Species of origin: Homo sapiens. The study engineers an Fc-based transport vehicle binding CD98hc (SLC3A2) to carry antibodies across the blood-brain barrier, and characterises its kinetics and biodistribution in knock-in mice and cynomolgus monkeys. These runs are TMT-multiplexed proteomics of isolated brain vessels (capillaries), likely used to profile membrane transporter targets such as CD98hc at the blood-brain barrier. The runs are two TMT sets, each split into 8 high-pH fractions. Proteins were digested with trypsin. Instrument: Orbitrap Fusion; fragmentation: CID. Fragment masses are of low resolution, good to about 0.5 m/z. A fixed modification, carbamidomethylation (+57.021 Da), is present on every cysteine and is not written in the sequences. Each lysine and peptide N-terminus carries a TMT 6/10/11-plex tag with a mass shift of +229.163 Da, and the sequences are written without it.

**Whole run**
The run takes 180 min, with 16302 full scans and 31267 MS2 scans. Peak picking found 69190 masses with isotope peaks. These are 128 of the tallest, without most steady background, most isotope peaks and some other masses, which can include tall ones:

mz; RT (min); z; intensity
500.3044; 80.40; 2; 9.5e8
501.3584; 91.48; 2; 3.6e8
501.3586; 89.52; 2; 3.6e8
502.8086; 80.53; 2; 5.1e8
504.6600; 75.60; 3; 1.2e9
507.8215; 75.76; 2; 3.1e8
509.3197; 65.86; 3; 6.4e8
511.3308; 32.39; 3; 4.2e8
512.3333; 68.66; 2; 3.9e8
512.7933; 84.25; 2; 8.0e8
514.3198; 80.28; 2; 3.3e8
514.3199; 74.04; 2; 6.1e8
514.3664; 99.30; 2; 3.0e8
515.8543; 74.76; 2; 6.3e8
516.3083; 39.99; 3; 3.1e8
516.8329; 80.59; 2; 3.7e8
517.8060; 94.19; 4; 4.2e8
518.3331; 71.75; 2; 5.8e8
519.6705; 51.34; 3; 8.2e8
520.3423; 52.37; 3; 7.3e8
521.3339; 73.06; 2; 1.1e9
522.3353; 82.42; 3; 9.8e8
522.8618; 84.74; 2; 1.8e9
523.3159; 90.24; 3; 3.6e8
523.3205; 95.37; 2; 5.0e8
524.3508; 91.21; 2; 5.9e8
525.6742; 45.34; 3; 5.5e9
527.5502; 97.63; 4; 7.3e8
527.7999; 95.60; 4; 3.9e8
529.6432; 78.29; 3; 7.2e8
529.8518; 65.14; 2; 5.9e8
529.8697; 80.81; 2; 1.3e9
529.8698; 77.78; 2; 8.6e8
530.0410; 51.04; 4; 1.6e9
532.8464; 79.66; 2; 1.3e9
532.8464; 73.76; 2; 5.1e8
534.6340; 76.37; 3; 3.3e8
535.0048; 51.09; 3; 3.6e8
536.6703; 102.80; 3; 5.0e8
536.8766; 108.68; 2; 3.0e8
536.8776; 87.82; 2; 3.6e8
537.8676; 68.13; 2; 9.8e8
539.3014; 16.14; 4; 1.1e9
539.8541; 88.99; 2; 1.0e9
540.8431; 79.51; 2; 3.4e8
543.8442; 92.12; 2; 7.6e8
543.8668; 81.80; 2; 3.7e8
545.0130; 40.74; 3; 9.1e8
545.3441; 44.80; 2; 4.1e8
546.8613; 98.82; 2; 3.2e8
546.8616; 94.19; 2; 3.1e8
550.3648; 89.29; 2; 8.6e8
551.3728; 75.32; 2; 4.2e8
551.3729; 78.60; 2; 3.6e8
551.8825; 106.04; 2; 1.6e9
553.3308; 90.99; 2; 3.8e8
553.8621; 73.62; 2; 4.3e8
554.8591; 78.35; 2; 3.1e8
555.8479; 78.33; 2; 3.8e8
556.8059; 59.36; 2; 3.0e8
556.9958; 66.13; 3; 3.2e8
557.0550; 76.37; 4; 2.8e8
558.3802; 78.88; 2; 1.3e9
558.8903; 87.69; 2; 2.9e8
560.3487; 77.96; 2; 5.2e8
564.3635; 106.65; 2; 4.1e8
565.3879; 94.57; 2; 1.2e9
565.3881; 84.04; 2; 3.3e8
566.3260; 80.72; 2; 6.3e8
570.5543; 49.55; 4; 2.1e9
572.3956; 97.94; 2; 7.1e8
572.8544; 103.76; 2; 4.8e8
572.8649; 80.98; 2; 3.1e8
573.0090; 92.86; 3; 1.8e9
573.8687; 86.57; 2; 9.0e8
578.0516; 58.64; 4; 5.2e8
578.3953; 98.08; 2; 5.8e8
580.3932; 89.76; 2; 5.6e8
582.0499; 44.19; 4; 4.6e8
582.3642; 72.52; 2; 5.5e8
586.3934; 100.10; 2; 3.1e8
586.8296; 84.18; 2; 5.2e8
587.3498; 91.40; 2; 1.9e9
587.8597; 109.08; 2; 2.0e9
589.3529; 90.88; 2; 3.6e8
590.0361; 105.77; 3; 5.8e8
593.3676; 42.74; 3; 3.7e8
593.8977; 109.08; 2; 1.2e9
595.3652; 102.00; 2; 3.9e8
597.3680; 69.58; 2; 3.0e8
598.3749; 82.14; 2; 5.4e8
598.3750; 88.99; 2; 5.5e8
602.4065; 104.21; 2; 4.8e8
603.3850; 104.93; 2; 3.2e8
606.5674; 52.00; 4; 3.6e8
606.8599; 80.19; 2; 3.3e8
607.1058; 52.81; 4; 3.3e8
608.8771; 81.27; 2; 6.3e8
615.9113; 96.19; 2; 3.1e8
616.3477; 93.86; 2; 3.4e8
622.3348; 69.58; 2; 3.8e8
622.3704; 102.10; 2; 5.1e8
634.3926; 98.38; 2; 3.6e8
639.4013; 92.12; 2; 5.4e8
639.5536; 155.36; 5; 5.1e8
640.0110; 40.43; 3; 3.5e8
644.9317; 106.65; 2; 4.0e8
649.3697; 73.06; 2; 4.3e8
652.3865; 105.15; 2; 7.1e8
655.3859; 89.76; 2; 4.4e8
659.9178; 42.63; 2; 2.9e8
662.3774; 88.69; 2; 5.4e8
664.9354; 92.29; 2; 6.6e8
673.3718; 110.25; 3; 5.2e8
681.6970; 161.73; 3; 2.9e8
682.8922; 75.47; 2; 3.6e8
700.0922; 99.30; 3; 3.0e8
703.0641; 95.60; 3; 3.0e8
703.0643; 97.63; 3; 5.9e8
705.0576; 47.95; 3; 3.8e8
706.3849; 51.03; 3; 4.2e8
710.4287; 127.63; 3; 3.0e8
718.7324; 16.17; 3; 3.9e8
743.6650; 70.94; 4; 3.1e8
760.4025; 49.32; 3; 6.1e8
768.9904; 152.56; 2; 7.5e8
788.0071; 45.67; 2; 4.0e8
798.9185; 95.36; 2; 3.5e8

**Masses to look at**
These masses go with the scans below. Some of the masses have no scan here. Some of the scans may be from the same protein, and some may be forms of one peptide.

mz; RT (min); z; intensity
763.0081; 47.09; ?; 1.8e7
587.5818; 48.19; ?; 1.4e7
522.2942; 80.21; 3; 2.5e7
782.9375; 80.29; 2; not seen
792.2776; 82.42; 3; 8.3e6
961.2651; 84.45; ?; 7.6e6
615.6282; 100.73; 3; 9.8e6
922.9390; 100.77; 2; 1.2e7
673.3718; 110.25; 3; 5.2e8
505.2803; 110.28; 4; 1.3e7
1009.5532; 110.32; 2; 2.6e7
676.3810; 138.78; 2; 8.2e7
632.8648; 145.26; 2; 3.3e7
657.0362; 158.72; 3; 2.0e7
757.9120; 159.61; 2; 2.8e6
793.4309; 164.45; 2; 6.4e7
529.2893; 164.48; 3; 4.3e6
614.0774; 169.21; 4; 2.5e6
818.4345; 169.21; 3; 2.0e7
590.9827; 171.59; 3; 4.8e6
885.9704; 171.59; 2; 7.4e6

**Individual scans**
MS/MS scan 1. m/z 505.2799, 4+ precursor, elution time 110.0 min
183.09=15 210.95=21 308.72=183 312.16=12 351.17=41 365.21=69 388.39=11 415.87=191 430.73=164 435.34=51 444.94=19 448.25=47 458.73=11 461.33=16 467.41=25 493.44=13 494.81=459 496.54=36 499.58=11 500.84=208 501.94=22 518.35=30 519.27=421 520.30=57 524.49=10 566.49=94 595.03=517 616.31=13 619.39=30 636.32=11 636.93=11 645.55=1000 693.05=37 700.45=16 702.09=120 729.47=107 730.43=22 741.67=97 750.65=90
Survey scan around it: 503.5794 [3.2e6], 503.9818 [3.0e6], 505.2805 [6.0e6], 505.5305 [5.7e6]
Leading candidate: SMAPITGENIRPFISR
Match confidence: firm, 99%
Other contenders: nothing close
Source protein: Collagen alpha-1(IV) chain (COL4A1, P02462)
Labelled peaks: y11 2+ (645.55); y10 2+ (595.03); y13-H2O 3+ (494.81); b3 (519.27); b6 2+ (415.87); b4 2+ (308.72); y11 3+ (430.73); y12 2+ (702.09); b5 (729.47); y13-H2O 2+ (741.67); y9 2+ (566.49); y13 2+ (750.65); b3 iso1 (520.30); b2 (448.25); y12-H2O 2+ (693.05); y5 (619.39); b5 iso1 (730.43)

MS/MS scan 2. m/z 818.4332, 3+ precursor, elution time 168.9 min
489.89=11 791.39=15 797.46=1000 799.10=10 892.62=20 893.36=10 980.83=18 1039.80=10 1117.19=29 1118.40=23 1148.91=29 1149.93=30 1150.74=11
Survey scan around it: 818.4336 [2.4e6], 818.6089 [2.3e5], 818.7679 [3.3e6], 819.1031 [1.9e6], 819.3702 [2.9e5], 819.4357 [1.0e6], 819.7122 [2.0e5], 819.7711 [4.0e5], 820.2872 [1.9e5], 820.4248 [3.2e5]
Leading candidate: AYSFWLATIERSEM[Oxidation]FK
Match confidence: tentative, 60%
Other contenders: something else (tentative, 40%)
Source protein: Collagen alpha-1(IV) chain (COL4A1, P02462), if the peptide is right
Labelled peaks: nothing assigned

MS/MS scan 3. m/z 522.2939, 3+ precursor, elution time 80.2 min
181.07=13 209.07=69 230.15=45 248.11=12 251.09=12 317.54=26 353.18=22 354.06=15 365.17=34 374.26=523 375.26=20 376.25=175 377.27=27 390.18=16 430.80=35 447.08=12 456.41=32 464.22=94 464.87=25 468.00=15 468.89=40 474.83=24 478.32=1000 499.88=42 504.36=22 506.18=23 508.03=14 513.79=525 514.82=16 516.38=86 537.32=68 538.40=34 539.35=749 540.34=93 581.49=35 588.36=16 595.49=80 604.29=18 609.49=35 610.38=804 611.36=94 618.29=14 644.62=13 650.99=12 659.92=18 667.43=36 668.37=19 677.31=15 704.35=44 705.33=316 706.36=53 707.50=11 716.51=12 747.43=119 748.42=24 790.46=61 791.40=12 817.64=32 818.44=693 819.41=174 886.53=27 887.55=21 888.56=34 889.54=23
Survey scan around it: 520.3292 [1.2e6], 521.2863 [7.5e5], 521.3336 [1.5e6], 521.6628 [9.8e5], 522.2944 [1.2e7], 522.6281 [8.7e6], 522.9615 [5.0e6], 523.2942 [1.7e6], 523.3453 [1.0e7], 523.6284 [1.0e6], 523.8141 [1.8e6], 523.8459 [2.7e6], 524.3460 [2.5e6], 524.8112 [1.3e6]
Leading candidate: CFPAIHAYK
Match confidence: firm, 99%
Other contenders: nothing close
Source protein: Choline transporter-like protein 2 (SLC44A2, Q8IWA5)
Labelled peaks: b6 2+ (478.32); y3 (610.38); y2 (539.35); b5 (818.44); b7 2+ (513.79); y4 2+ (374.26); b4 (705.33); y1 (376.25); b5 iso1 (819.41); y4 (747.43); y3 iso1 (611.36); y2 iso1 (540.34); p-H2O 3+ (516.38); b8 2+ (595.49); b2 (537.32); b4 iso1 (706.36); y5 2+ (430.80); y1 iso1 (377.27); y4 iso1 (748.42); b4 2+ (353.18)

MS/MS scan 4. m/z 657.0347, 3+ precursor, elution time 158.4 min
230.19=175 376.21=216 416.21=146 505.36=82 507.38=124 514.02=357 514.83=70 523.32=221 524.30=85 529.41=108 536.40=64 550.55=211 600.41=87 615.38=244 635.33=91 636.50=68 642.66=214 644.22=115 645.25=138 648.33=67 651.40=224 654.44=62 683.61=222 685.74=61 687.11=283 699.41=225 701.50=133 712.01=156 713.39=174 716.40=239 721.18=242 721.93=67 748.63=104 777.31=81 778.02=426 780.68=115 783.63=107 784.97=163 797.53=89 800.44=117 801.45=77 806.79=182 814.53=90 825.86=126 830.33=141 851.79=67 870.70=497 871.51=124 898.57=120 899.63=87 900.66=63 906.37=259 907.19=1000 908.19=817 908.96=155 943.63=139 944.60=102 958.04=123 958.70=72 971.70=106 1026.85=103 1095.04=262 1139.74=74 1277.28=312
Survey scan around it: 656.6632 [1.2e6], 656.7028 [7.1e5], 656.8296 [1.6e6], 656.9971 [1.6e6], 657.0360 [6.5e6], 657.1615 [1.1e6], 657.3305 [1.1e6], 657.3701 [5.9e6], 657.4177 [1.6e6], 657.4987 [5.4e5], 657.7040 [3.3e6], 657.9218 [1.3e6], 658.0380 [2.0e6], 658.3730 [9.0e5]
Leading candidate: WLATIERSEMFK
Match confidence: firm, 99%
Other contenders: nothing close
Source protein: Collagen alpha-1(IV) chain (COL4A1, P02462)
Labelled peaks: y5 (870.70); y6 2+ (514.02); y10 2+ (721.18); p-H2O 3+ (651.40); y2 (523.32); y1 (376.21); b7 2+ (550.55); y10-H2O 2+ (712.01); b1 (416.21); b6 (943.63); b4 (701.50); y5 iso1 (871.51); b2 (529.41); y4 (783.63); b6 iso1 (944.60); y8 2+ (635.33); b5 (814.53); b11 2+ (797.53); b3 (600.41); y2 iso1 (524.30); y11 2+ (777.31); y3 (654.44); y9 2+ (685.74)

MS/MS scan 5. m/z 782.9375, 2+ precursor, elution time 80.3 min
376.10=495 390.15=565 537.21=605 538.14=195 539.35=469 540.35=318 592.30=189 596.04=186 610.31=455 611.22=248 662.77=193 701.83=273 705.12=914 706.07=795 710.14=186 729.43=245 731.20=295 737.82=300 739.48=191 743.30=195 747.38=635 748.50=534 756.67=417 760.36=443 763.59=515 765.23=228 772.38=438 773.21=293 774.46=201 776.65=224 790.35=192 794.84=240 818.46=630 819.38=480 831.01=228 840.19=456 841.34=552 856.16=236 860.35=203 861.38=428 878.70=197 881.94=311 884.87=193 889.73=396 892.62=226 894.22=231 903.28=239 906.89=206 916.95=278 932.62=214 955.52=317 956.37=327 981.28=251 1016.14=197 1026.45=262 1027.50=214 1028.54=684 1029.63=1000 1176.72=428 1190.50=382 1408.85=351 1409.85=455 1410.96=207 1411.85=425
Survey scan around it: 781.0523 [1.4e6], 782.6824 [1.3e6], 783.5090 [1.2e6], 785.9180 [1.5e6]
Same neutral mass as scan 3, in a different charge state and at about the same time. Shared peaks include that scan's b2, b5, y1, y2, y3 and y4.
Leading candidate: CFPAIHAYK
Match confidence: firm, 99%
Other contenders: nothing close
Source protein: Choline transporter-like protein 2 (SLC44A2, Q8IWA5)
Labelled peaks: y7 (1028.54); y4 (747.38); b5 (818.46); b2 (537.21); b1 (390.15); y1 (376.10); y2 (539.35); y3 (610.31); b6 (955.52); b7 (1026.45); b7 iso1 (1027.50); y5 (860.35); b2 iso1 (538.14); a5 (790.35); y3-H2O (592.30)

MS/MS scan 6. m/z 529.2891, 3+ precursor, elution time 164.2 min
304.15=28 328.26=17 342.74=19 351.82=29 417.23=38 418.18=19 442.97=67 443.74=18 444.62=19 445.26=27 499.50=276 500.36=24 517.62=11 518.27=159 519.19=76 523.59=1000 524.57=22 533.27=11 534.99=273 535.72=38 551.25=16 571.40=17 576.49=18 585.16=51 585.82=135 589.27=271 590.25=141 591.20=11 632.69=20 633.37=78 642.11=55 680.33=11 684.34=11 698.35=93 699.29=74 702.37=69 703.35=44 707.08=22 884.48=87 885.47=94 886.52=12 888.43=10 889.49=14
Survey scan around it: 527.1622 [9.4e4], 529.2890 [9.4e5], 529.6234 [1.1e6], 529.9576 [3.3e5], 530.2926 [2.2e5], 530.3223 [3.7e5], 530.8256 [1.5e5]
Leading candidate: AYSFWLATIER
Match confidence: firm, 99%
Other contenders: nothing close
Source protein: Collagen alpha-1(IV) chain (COL4A1, P02462)
Labelled peaks: p-H2O 3+ (523.59); b6 2+ (499.50); b7 2+ (534.99); y5 (589.27); y4 (518.27); y5 iso1 (590.25); b4 (698.35); b5 (884.48); y6 (702.37); y3 (417.23); y6 2+ (351.82); y2 (304.15); y7 (888.43)

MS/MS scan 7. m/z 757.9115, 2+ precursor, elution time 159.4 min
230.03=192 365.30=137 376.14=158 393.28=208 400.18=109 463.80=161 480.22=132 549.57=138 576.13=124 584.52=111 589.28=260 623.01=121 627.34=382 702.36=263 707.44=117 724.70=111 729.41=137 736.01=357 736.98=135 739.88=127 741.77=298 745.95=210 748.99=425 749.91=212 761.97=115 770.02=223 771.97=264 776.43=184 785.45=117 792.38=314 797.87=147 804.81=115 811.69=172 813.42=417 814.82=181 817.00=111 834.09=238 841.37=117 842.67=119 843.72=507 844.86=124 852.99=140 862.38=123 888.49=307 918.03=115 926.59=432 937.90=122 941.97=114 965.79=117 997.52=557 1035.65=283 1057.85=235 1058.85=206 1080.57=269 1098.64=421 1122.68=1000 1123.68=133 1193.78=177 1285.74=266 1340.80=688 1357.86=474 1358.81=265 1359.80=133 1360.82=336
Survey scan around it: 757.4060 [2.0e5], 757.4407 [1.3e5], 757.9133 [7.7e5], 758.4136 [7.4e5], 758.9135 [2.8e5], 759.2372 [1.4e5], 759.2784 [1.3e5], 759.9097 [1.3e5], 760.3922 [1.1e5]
Relative to scan 6, this peptide measures about 71.04 Da lighter. The peaks in common include scan 6's y5, y6 and y7. Moved by the same mass: scan 6's b4 to 627.34 (b3 here), b5 to 813.42 (b4 here).
Leading candidate: YSFWLATIER
Match confidence: firm, 99%
Other contenders: nothing close
Source protein: Collagen alpha-1(IV) chain (COL4A1, P02462)
Labelled peaks: y9 (1122.68); b9 (1340.80); b6 (997.52); b5 (926.59); p-H2O 2+ (748.99); b7 (1098.64); b4 (813.42); b3 (627.34); y7 (888.49); y8 (1035.65); b7-H2O (1080.57); y6 (702.36); y5 (589.28); b1 (393.28); b8-H2O (1193.78); a1 (365.30); y9 iso1 (1123.68); b2 (480.22); a4 (785.45); y3-NH3 (400.18)

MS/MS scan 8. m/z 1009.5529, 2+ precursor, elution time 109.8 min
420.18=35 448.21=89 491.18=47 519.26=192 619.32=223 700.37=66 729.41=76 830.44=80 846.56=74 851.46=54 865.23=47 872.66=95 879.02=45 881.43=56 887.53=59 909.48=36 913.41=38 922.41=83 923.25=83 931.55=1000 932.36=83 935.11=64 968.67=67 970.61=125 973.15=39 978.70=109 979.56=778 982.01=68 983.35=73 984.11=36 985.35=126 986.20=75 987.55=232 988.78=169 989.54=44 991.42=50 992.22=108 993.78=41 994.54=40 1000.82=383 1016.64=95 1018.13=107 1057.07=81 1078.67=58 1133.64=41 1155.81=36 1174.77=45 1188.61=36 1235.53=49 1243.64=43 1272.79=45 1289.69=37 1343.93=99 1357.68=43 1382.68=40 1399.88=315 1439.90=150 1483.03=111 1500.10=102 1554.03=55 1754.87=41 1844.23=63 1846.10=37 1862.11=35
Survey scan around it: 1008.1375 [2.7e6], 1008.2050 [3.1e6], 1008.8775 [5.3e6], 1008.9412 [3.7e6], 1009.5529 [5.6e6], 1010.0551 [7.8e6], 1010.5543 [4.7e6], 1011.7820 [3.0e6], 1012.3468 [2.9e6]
Same neutral mass as scan 1, at another charge and at about the same time. Recurring here: that scan's b2, b3, b5 and y5.
Leading candidate: SMAPITGENIRPFISR
Match confidence: firm, 99%
Other contenders: nothing close
Source protein: Collagen alpha-1(IV) chain (COL4A1, P02462)
Labelled peaks: p-H2O 2+ (1000.82); b11 (1399.88); y5 (619.32); b3 (519.26); b8 (1016.64); b2 (448.21); b15 2+ (922.41); b6 (830.44); b5 (729.41); b11 2+ (700.37); b7 (887.53); y15 2+ (851.46); a3 (491.18); y11-NH3 (1272.79); b10 (1243.64); b11-NH3 (1382.68); y11 (1289.69); y10 (1188.61); a2 (420.18)

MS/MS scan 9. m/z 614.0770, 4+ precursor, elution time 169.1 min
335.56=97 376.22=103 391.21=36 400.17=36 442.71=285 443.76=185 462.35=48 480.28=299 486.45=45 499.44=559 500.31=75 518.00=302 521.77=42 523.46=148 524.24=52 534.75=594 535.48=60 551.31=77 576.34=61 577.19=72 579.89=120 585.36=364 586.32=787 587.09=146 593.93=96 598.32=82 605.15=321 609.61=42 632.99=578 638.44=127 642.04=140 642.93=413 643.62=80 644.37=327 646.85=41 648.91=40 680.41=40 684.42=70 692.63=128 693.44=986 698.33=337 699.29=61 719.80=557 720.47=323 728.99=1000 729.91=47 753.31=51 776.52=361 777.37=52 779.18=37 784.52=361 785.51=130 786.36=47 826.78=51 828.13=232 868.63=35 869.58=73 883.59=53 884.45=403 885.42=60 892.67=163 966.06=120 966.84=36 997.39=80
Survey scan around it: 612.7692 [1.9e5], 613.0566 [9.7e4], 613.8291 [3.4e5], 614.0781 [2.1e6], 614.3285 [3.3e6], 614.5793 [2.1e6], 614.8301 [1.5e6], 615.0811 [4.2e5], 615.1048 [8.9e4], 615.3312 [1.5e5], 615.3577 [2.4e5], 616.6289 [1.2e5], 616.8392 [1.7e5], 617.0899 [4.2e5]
Leading candidate: AYSFWLATIERSEM[Oxidation]FK
Match confidence: firm, 99%
Other contenders: nothing close
Source protein: Collagen alpha-1(IV) chain (COL4A1, P02462)
Labelled peaks: y10 2+ (728.99); y9 2+ (693.44); y12 3+ or y7 2+ (586.32); b9-H2O 2+ (632.99); y8 2+ (642.93); b5 (884.45); b8 2+ (585.36); b11 2+ (784.52); b4 (698.33); b5 2+ (442.71); b12 2+ (828.13); b13 2+ (892.67); y2 (523.46); b9 2+ (642.04); b14 2+ (966.06); y1 (376.22); b6 (997.39); b3 (551.31); b4 iso1 (699.29); b5 iso1 (885.42); b4-H2O (680.41)

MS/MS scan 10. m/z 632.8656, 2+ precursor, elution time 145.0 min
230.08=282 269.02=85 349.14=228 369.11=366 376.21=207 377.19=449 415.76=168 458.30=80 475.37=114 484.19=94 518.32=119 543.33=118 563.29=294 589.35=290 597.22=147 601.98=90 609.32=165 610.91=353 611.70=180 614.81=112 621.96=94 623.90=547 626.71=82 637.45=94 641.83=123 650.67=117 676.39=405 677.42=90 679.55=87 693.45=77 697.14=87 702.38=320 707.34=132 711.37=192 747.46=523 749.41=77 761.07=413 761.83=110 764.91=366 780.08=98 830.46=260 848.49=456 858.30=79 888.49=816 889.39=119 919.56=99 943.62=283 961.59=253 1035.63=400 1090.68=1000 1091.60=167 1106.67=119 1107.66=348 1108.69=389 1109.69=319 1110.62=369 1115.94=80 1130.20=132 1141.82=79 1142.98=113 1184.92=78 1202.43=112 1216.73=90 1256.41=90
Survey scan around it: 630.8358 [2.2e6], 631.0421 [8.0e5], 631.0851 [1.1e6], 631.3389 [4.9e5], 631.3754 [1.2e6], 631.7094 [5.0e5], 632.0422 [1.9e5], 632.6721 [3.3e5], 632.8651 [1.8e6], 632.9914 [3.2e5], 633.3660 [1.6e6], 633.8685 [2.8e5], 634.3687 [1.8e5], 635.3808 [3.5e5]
Compared with scan 7, this peptide measures about 250.09 Da lighter. Recurring here: that scan's y5, y6 and y7. Shifted by that mass: scan 7's b3 to 377.19 (b1 here), b4 to 563.29 (b2 here), b5 to 676.39 (b3 here), b6 to 747.46 (b4 here), b7 to 848.49 (b5 here).
Leading candidate: FWLATIER
Match confidence: firm, 99%
Other contenders: nothing close
Source protein: Collagen alpha-1(IV) chain (COL4A1, P02462)
Labelled peaks: b7 (1090.68); y7 (888.49); p-H2O 2+ (623.90); b4 (747.46); b5 (848.49); b1 (377.19); b3 (676.39); y6 (702.38); b2 (563.29); y5 (589.35); b6-H2O (943.62); b5-H2O (830.46); b6 (961.59); b7 iso1 (1091.60); y4 (518.32); y7 iso1 (889.39); b3 iso1 (677.42)

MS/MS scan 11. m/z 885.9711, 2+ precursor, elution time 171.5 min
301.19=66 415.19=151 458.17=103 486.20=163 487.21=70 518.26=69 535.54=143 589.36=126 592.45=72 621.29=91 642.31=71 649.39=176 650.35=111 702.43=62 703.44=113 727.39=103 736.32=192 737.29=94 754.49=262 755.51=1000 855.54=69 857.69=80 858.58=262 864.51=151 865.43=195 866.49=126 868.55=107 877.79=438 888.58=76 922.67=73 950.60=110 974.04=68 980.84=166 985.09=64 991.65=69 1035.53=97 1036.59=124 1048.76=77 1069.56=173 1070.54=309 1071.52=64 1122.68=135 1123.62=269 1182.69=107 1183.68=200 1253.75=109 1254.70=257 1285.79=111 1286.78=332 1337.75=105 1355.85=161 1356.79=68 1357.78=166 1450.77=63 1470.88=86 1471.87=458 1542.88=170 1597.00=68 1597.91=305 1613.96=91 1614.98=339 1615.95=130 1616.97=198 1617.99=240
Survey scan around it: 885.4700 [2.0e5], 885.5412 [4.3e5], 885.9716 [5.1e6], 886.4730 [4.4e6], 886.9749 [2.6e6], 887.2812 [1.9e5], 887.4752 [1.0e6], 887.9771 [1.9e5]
Compared with scan 6, the neutral mass is about 185.08 Da heavier. The peaks in common include that scan's y4, y5, y6 and y7. Moved by the same mass: scan 6's b5 to 1069.56 (b7 here).
Leading candidate: ANAYSFWLATIER
Match confidence: firm, 99%
Other contenders: nothing close
Source protein: Collagen alpha-1(IV) chain (COL4A1, P02462)
Labelled peaks: p-NH3 2+ (877.79); b6-H2O (865.43); b5 (736.32); b4 (649.39); b7 (1069.56); b3 (486.20); b2 (415.19); y9 (1122.68); b6-H2O iso1 (866.49); y5 (589.36); b9 (1253.75); b8 (1182.69); a3 (458.17); y8 (1035.53); b5 iso1 (737.29); a4 (621.29); y7 (888.58); b3 iso1 (487.21); y4 (518.26); a6 (855.54); b1 (301.19); b11-NH3 (1450.77); y6 (702.43)

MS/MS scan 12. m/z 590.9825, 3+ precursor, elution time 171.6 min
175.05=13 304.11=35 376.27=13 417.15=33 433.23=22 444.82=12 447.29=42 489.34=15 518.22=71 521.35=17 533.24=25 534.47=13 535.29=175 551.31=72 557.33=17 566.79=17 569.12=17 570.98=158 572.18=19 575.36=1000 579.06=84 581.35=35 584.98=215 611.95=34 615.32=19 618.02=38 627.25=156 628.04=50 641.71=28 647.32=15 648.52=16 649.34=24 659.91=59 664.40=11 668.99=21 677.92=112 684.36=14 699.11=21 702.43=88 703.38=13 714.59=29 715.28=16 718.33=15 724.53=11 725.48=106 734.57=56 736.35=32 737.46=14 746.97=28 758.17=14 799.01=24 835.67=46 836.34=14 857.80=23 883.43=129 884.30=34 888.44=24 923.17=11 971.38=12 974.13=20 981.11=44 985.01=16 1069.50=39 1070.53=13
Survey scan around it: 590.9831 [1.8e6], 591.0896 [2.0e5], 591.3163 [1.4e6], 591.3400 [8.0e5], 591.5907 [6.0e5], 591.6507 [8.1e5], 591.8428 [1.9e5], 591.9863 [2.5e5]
The same neutral mass as scan 11, at another charge and at about the same time. Recurring here: scan 11's b4, b5, b7, y6 and y7.
Leading candidate: ANAYSFWLATIER
Match confidence: firm, 99%
Other contenders: nothing close
Source protein: Collagen alpha-1(IV) chain (COL4A1, P02462)
Labelled peaks: p-H2O 3+ (584.98); b7 2+ (535.29); b9 2+ (627.25); b6 (883.43); b10 2+ (677.92); b11-H2O 2+ (725.48); y6 (702.43); b11 2+ (734.57); b7 (1069.50); y2 (304.11); b6 iso1 (884.30); y3 (417.15); b5 (736.35); b4 (649.34); b12 2+ (799.01); y7 (888.44); b6-H2O 2+ (433.23); b10-H2O 2+ (668.99); b5 iso1 (737.46); b7 iso1 (1070.53); y6 iso1 (703.38)

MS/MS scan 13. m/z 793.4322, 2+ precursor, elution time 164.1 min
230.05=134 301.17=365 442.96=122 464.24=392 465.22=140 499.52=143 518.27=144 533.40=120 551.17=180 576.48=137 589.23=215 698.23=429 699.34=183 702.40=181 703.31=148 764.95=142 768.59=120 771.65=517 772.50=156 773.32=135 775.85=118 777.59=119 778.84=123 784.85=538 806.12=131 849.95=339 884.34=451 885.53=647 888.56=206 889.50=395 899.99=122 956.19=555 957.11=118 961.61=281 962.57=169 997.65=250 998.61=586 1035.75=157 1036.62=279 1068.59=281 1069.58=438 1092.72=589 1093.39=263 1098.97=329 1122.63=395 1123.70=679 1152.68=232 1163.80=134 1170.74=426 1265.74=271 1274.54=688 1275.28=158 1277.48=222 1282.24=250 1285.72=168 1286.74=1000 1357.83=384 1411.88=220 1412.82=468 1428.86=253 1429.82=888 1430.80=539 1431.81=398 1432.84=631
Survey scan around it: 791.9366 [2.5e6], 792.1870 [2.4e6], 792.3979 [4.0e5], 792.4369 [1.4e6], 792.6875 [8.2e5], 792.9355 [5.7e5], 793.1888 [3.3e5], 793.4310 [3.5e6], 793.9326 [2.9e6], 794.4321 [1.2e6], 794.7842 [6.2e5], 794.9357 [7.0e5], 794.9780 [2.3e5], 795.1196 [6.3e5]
Same neutral mass as scan 6, at another charge and at about the same time. Recurring here: scan 6's b4, b5, y4, y5, y6 and y7.
Leading candidate: AYSFWLATIER
Match confidence: firm, 99%
Other contenders: nothing close
Source protein: Collagen alpha-1(IV) chain (COL4A1, P02462)
Labelled peaks: b5 (884.34); b4 (698.23); y9 (1122.63); b2 (464.24); b1 (301.17); b7 (1068.59); b6 (997.65); b10 (1411.88); y5 (589.23); y7 (888.56); b4 iso1 (699.34); y6 (702.40); b3 (551.17); y10 (1285.72); y8 (1035.75); y4 (518.27); b2 iso1 (465.22); b3-H2O (533.40)

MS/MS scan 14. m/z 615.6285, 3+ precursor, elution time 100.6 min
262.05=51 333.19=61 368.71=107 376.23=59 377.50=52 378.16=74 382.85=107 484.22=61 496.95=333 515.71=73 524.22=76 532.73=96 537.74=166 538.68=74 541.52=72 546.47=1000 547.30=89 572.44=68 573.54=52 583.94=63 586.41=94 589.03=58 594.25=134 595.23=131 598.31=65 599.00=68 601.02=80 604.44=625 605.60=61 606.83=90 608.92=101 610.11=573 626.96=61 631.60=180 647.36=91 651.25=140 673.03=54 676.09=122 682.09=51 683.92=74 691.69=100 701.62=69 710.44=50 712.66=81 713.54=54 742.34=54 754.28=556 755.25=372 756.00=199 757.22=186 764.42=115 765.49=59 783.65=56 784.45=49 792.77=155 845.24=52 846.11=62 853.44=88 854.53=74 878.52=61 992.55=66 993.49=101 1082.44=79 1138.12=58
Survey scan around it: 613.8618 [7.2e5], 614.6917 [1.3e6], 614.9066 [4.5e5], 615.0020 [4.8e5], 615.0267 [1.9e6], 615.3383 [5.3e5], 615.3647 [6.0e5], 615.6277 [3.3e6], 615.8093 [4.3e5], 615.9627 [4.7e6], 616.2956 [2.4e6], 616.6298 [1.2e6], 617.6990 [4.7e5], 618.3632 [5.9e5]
Leading candidate: FCNINNVCNFASR
Match confidence: firm, 99%
Other contenders: nothing close
Source protein: Collagen alpha-1(IV) chain (COL4A1, P02462) (or a close relative)
Labelled peaks: b7 2+ (546.47); y6 (754.28); b6 2+ (496.95); b7-H2O 2+ or b7-NH3 2+ (537.74); b11 2+ (792.77); b3 (651.25); y5 (594.25); b4 (764.42); b4 2+ (382.85); y6-H2O 2+ (368.71); y9-NH3 2+ or y9-H2O 2+ (532.73); y7 (853.44); b6 (992.55); y3 (333.19); b5 (878.52); y8 2+ (484.22); b4 iso1 (765.49); y2 (262.05)

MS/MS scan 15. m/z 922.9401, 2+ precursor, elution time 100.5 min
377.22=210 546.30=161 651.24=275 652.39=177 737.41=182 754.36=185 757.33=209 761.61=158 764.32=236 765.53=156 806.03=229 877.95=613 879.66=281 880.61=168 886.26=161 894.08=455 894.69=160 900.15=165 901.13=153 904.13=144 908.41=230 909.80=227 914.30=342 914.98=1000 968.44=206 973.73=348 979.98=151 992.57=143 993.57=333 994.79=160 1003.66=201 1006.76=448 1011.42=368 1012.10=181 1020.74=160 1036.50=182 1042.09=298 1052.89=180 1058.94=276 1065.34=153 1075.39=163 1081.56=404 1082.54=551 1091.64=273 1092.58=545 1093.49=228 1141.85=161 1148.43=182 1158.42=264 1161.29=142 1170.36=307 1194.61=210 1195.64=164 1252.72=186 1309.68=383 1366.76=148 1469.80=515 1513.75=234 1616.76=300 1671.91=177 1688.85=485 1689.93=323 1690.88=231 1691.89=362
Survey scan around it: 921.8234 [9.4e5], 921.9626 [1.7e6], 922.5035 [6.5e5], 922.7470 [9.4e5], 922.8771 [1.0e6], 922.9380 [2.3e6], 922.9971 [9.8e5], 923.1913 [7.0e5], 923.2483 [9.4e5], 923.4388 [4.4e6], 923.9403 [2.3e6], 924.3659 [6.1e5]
Same neutral mass as scan 14, at another charge and at about the same time. Recurring here: scan 14's b3, b4, b6 and y6.
Leading candidate: FCNINNVCNFASR
Match confidence: fair, 70%
Other contenders: something else (speculative, 30%)
Source protein: Collagen alpha-1(IV) chain (COL4A1, P02462) (or a close relative), if the peptide is right
Labelled peaks: y9 (1081.56); p-H2O 2+ (914.30); b3 (651.24); b7 (1091.64); b4 (764.32); y10 (1194.61); b1 (377.22); y6 (754.36); y10 iso1 (1195.64); b6 (992.57)

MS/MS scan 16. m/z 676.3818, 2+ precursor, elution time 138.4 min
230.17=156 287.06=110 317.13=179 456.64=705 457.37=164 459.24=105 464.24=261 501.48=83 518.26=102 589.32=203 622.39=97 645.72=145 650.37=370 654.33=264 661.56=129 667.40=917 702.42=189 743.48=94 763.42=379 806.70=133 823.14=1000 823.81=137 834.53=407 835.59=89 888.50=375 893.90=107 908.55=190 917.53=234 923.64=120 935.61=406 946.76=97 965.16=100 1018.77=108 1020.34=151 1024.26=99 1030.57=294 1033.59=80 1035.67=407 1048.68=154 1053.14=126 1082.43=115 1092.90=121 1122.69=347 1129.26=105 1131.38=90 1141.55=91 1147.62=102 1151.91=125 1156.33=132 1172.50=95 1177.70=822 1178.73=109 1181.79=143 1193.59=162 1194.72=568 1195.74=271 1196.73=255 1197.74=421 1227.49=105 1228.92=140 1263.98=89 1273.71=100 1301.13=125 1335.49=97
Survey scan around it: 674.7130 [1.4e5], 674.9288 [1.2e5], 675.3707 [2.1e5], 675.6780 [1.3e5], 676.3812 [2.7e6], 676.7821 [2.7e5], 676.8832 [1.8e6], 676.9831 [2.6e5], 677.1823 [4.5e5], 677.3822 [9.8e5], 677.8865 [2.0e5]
Compared with scan 10, the neutral mass is about 87.03 Da heavier. Recurring here: that scan's y4, y5, y6 and y7. Shifted by that mass: scan 10's b1 to 464.24 (b2 here), b2 to 650.37 (b3 here), b3 to 763.42 (b4 here), b4 to 834.53 (b5 here), b5 to 935.61 (b6 here).
Leading candidate: SFWLATIER
Match confidence: firm, 99%
Other contenders: nothing close
Source protein: Collagen alpha-1(IV) chain (COL4A1, P02462)
Labelled peaks: p-H2O 2+ (667.40); b8 (1177.70); b5 (834.53); y8 (1035.67); b6 (935.61); b4 (763.42); y7 (888.50); b3 (650.37); b7-H2O (1030.57); b2 (464.24); b6-H2O (917.53); y5 (589.32); y6 (702.42); b1 (317.13); b7 (1048.68); b8 iso1 (1178.73); y4 (518.26); a3 (622.39); b5 iso1 (835.59)

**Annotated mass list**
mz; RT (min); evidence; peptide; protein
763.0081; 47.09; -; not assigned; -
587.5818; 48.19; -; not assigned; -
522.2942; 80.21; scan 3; CFPAIHAYK; SLC44A2
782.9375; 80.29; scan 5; CFPAIHAYK; SLC44A2
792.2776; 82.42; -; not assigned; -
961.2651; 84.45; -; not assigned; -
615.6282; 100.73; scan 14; FCNINNVCNFASR; COL4A1 (or a close relative)
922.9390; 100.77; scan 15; FCNINNVCNFASR (uncertain); COL4A1 (or a close relative), if the peptide is right
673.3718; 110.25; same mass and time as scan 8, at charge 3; SMAPITGENIRPFISR; COL4A1
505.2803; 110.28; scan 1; SMAPITGENIRPFISR; COL4A1
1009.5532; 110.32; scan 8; SMAPITGENIRPFISR; COL4A1
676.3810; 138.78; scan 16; SFWLATIER; COL4A1
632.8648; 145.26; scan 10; FWLATIER; COL4A1
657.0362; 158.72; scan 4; WLATIERSEMFK; COL4A1
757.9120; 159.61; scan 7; YSFWLATIER; COL4A1
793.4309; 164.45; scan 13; AYSFWLATIER; COL4A1
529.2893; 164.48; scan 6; AYSFWLATIER; COL4A1
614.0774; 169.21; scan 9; AYSFWLATIERSEM[Oxidation]FK; COL4A1
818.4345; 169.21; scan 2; AYSFWLATIERSEM[Oxidation]FK (uncertain); COL4A1, if the peptide is right
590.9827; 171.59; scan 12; ANAYSFWLATIER; COL4A1
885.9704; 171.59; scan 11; ANAYSFWLATIER; COL4A1

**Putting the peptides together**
- Scans 1, 4, 6, 7, 8, 9, 10, 11, 12, 13, 14 and 16: 9 peptides of Collagen alpha-1(IV) chain (COL4A1, P02462). These scans cover residues 1504-1516, 1532-1547 and 1626-1643 of its 1669 residues. 1 of the peptides could also come from a close relative. Scans 2 and 15 may belong here too.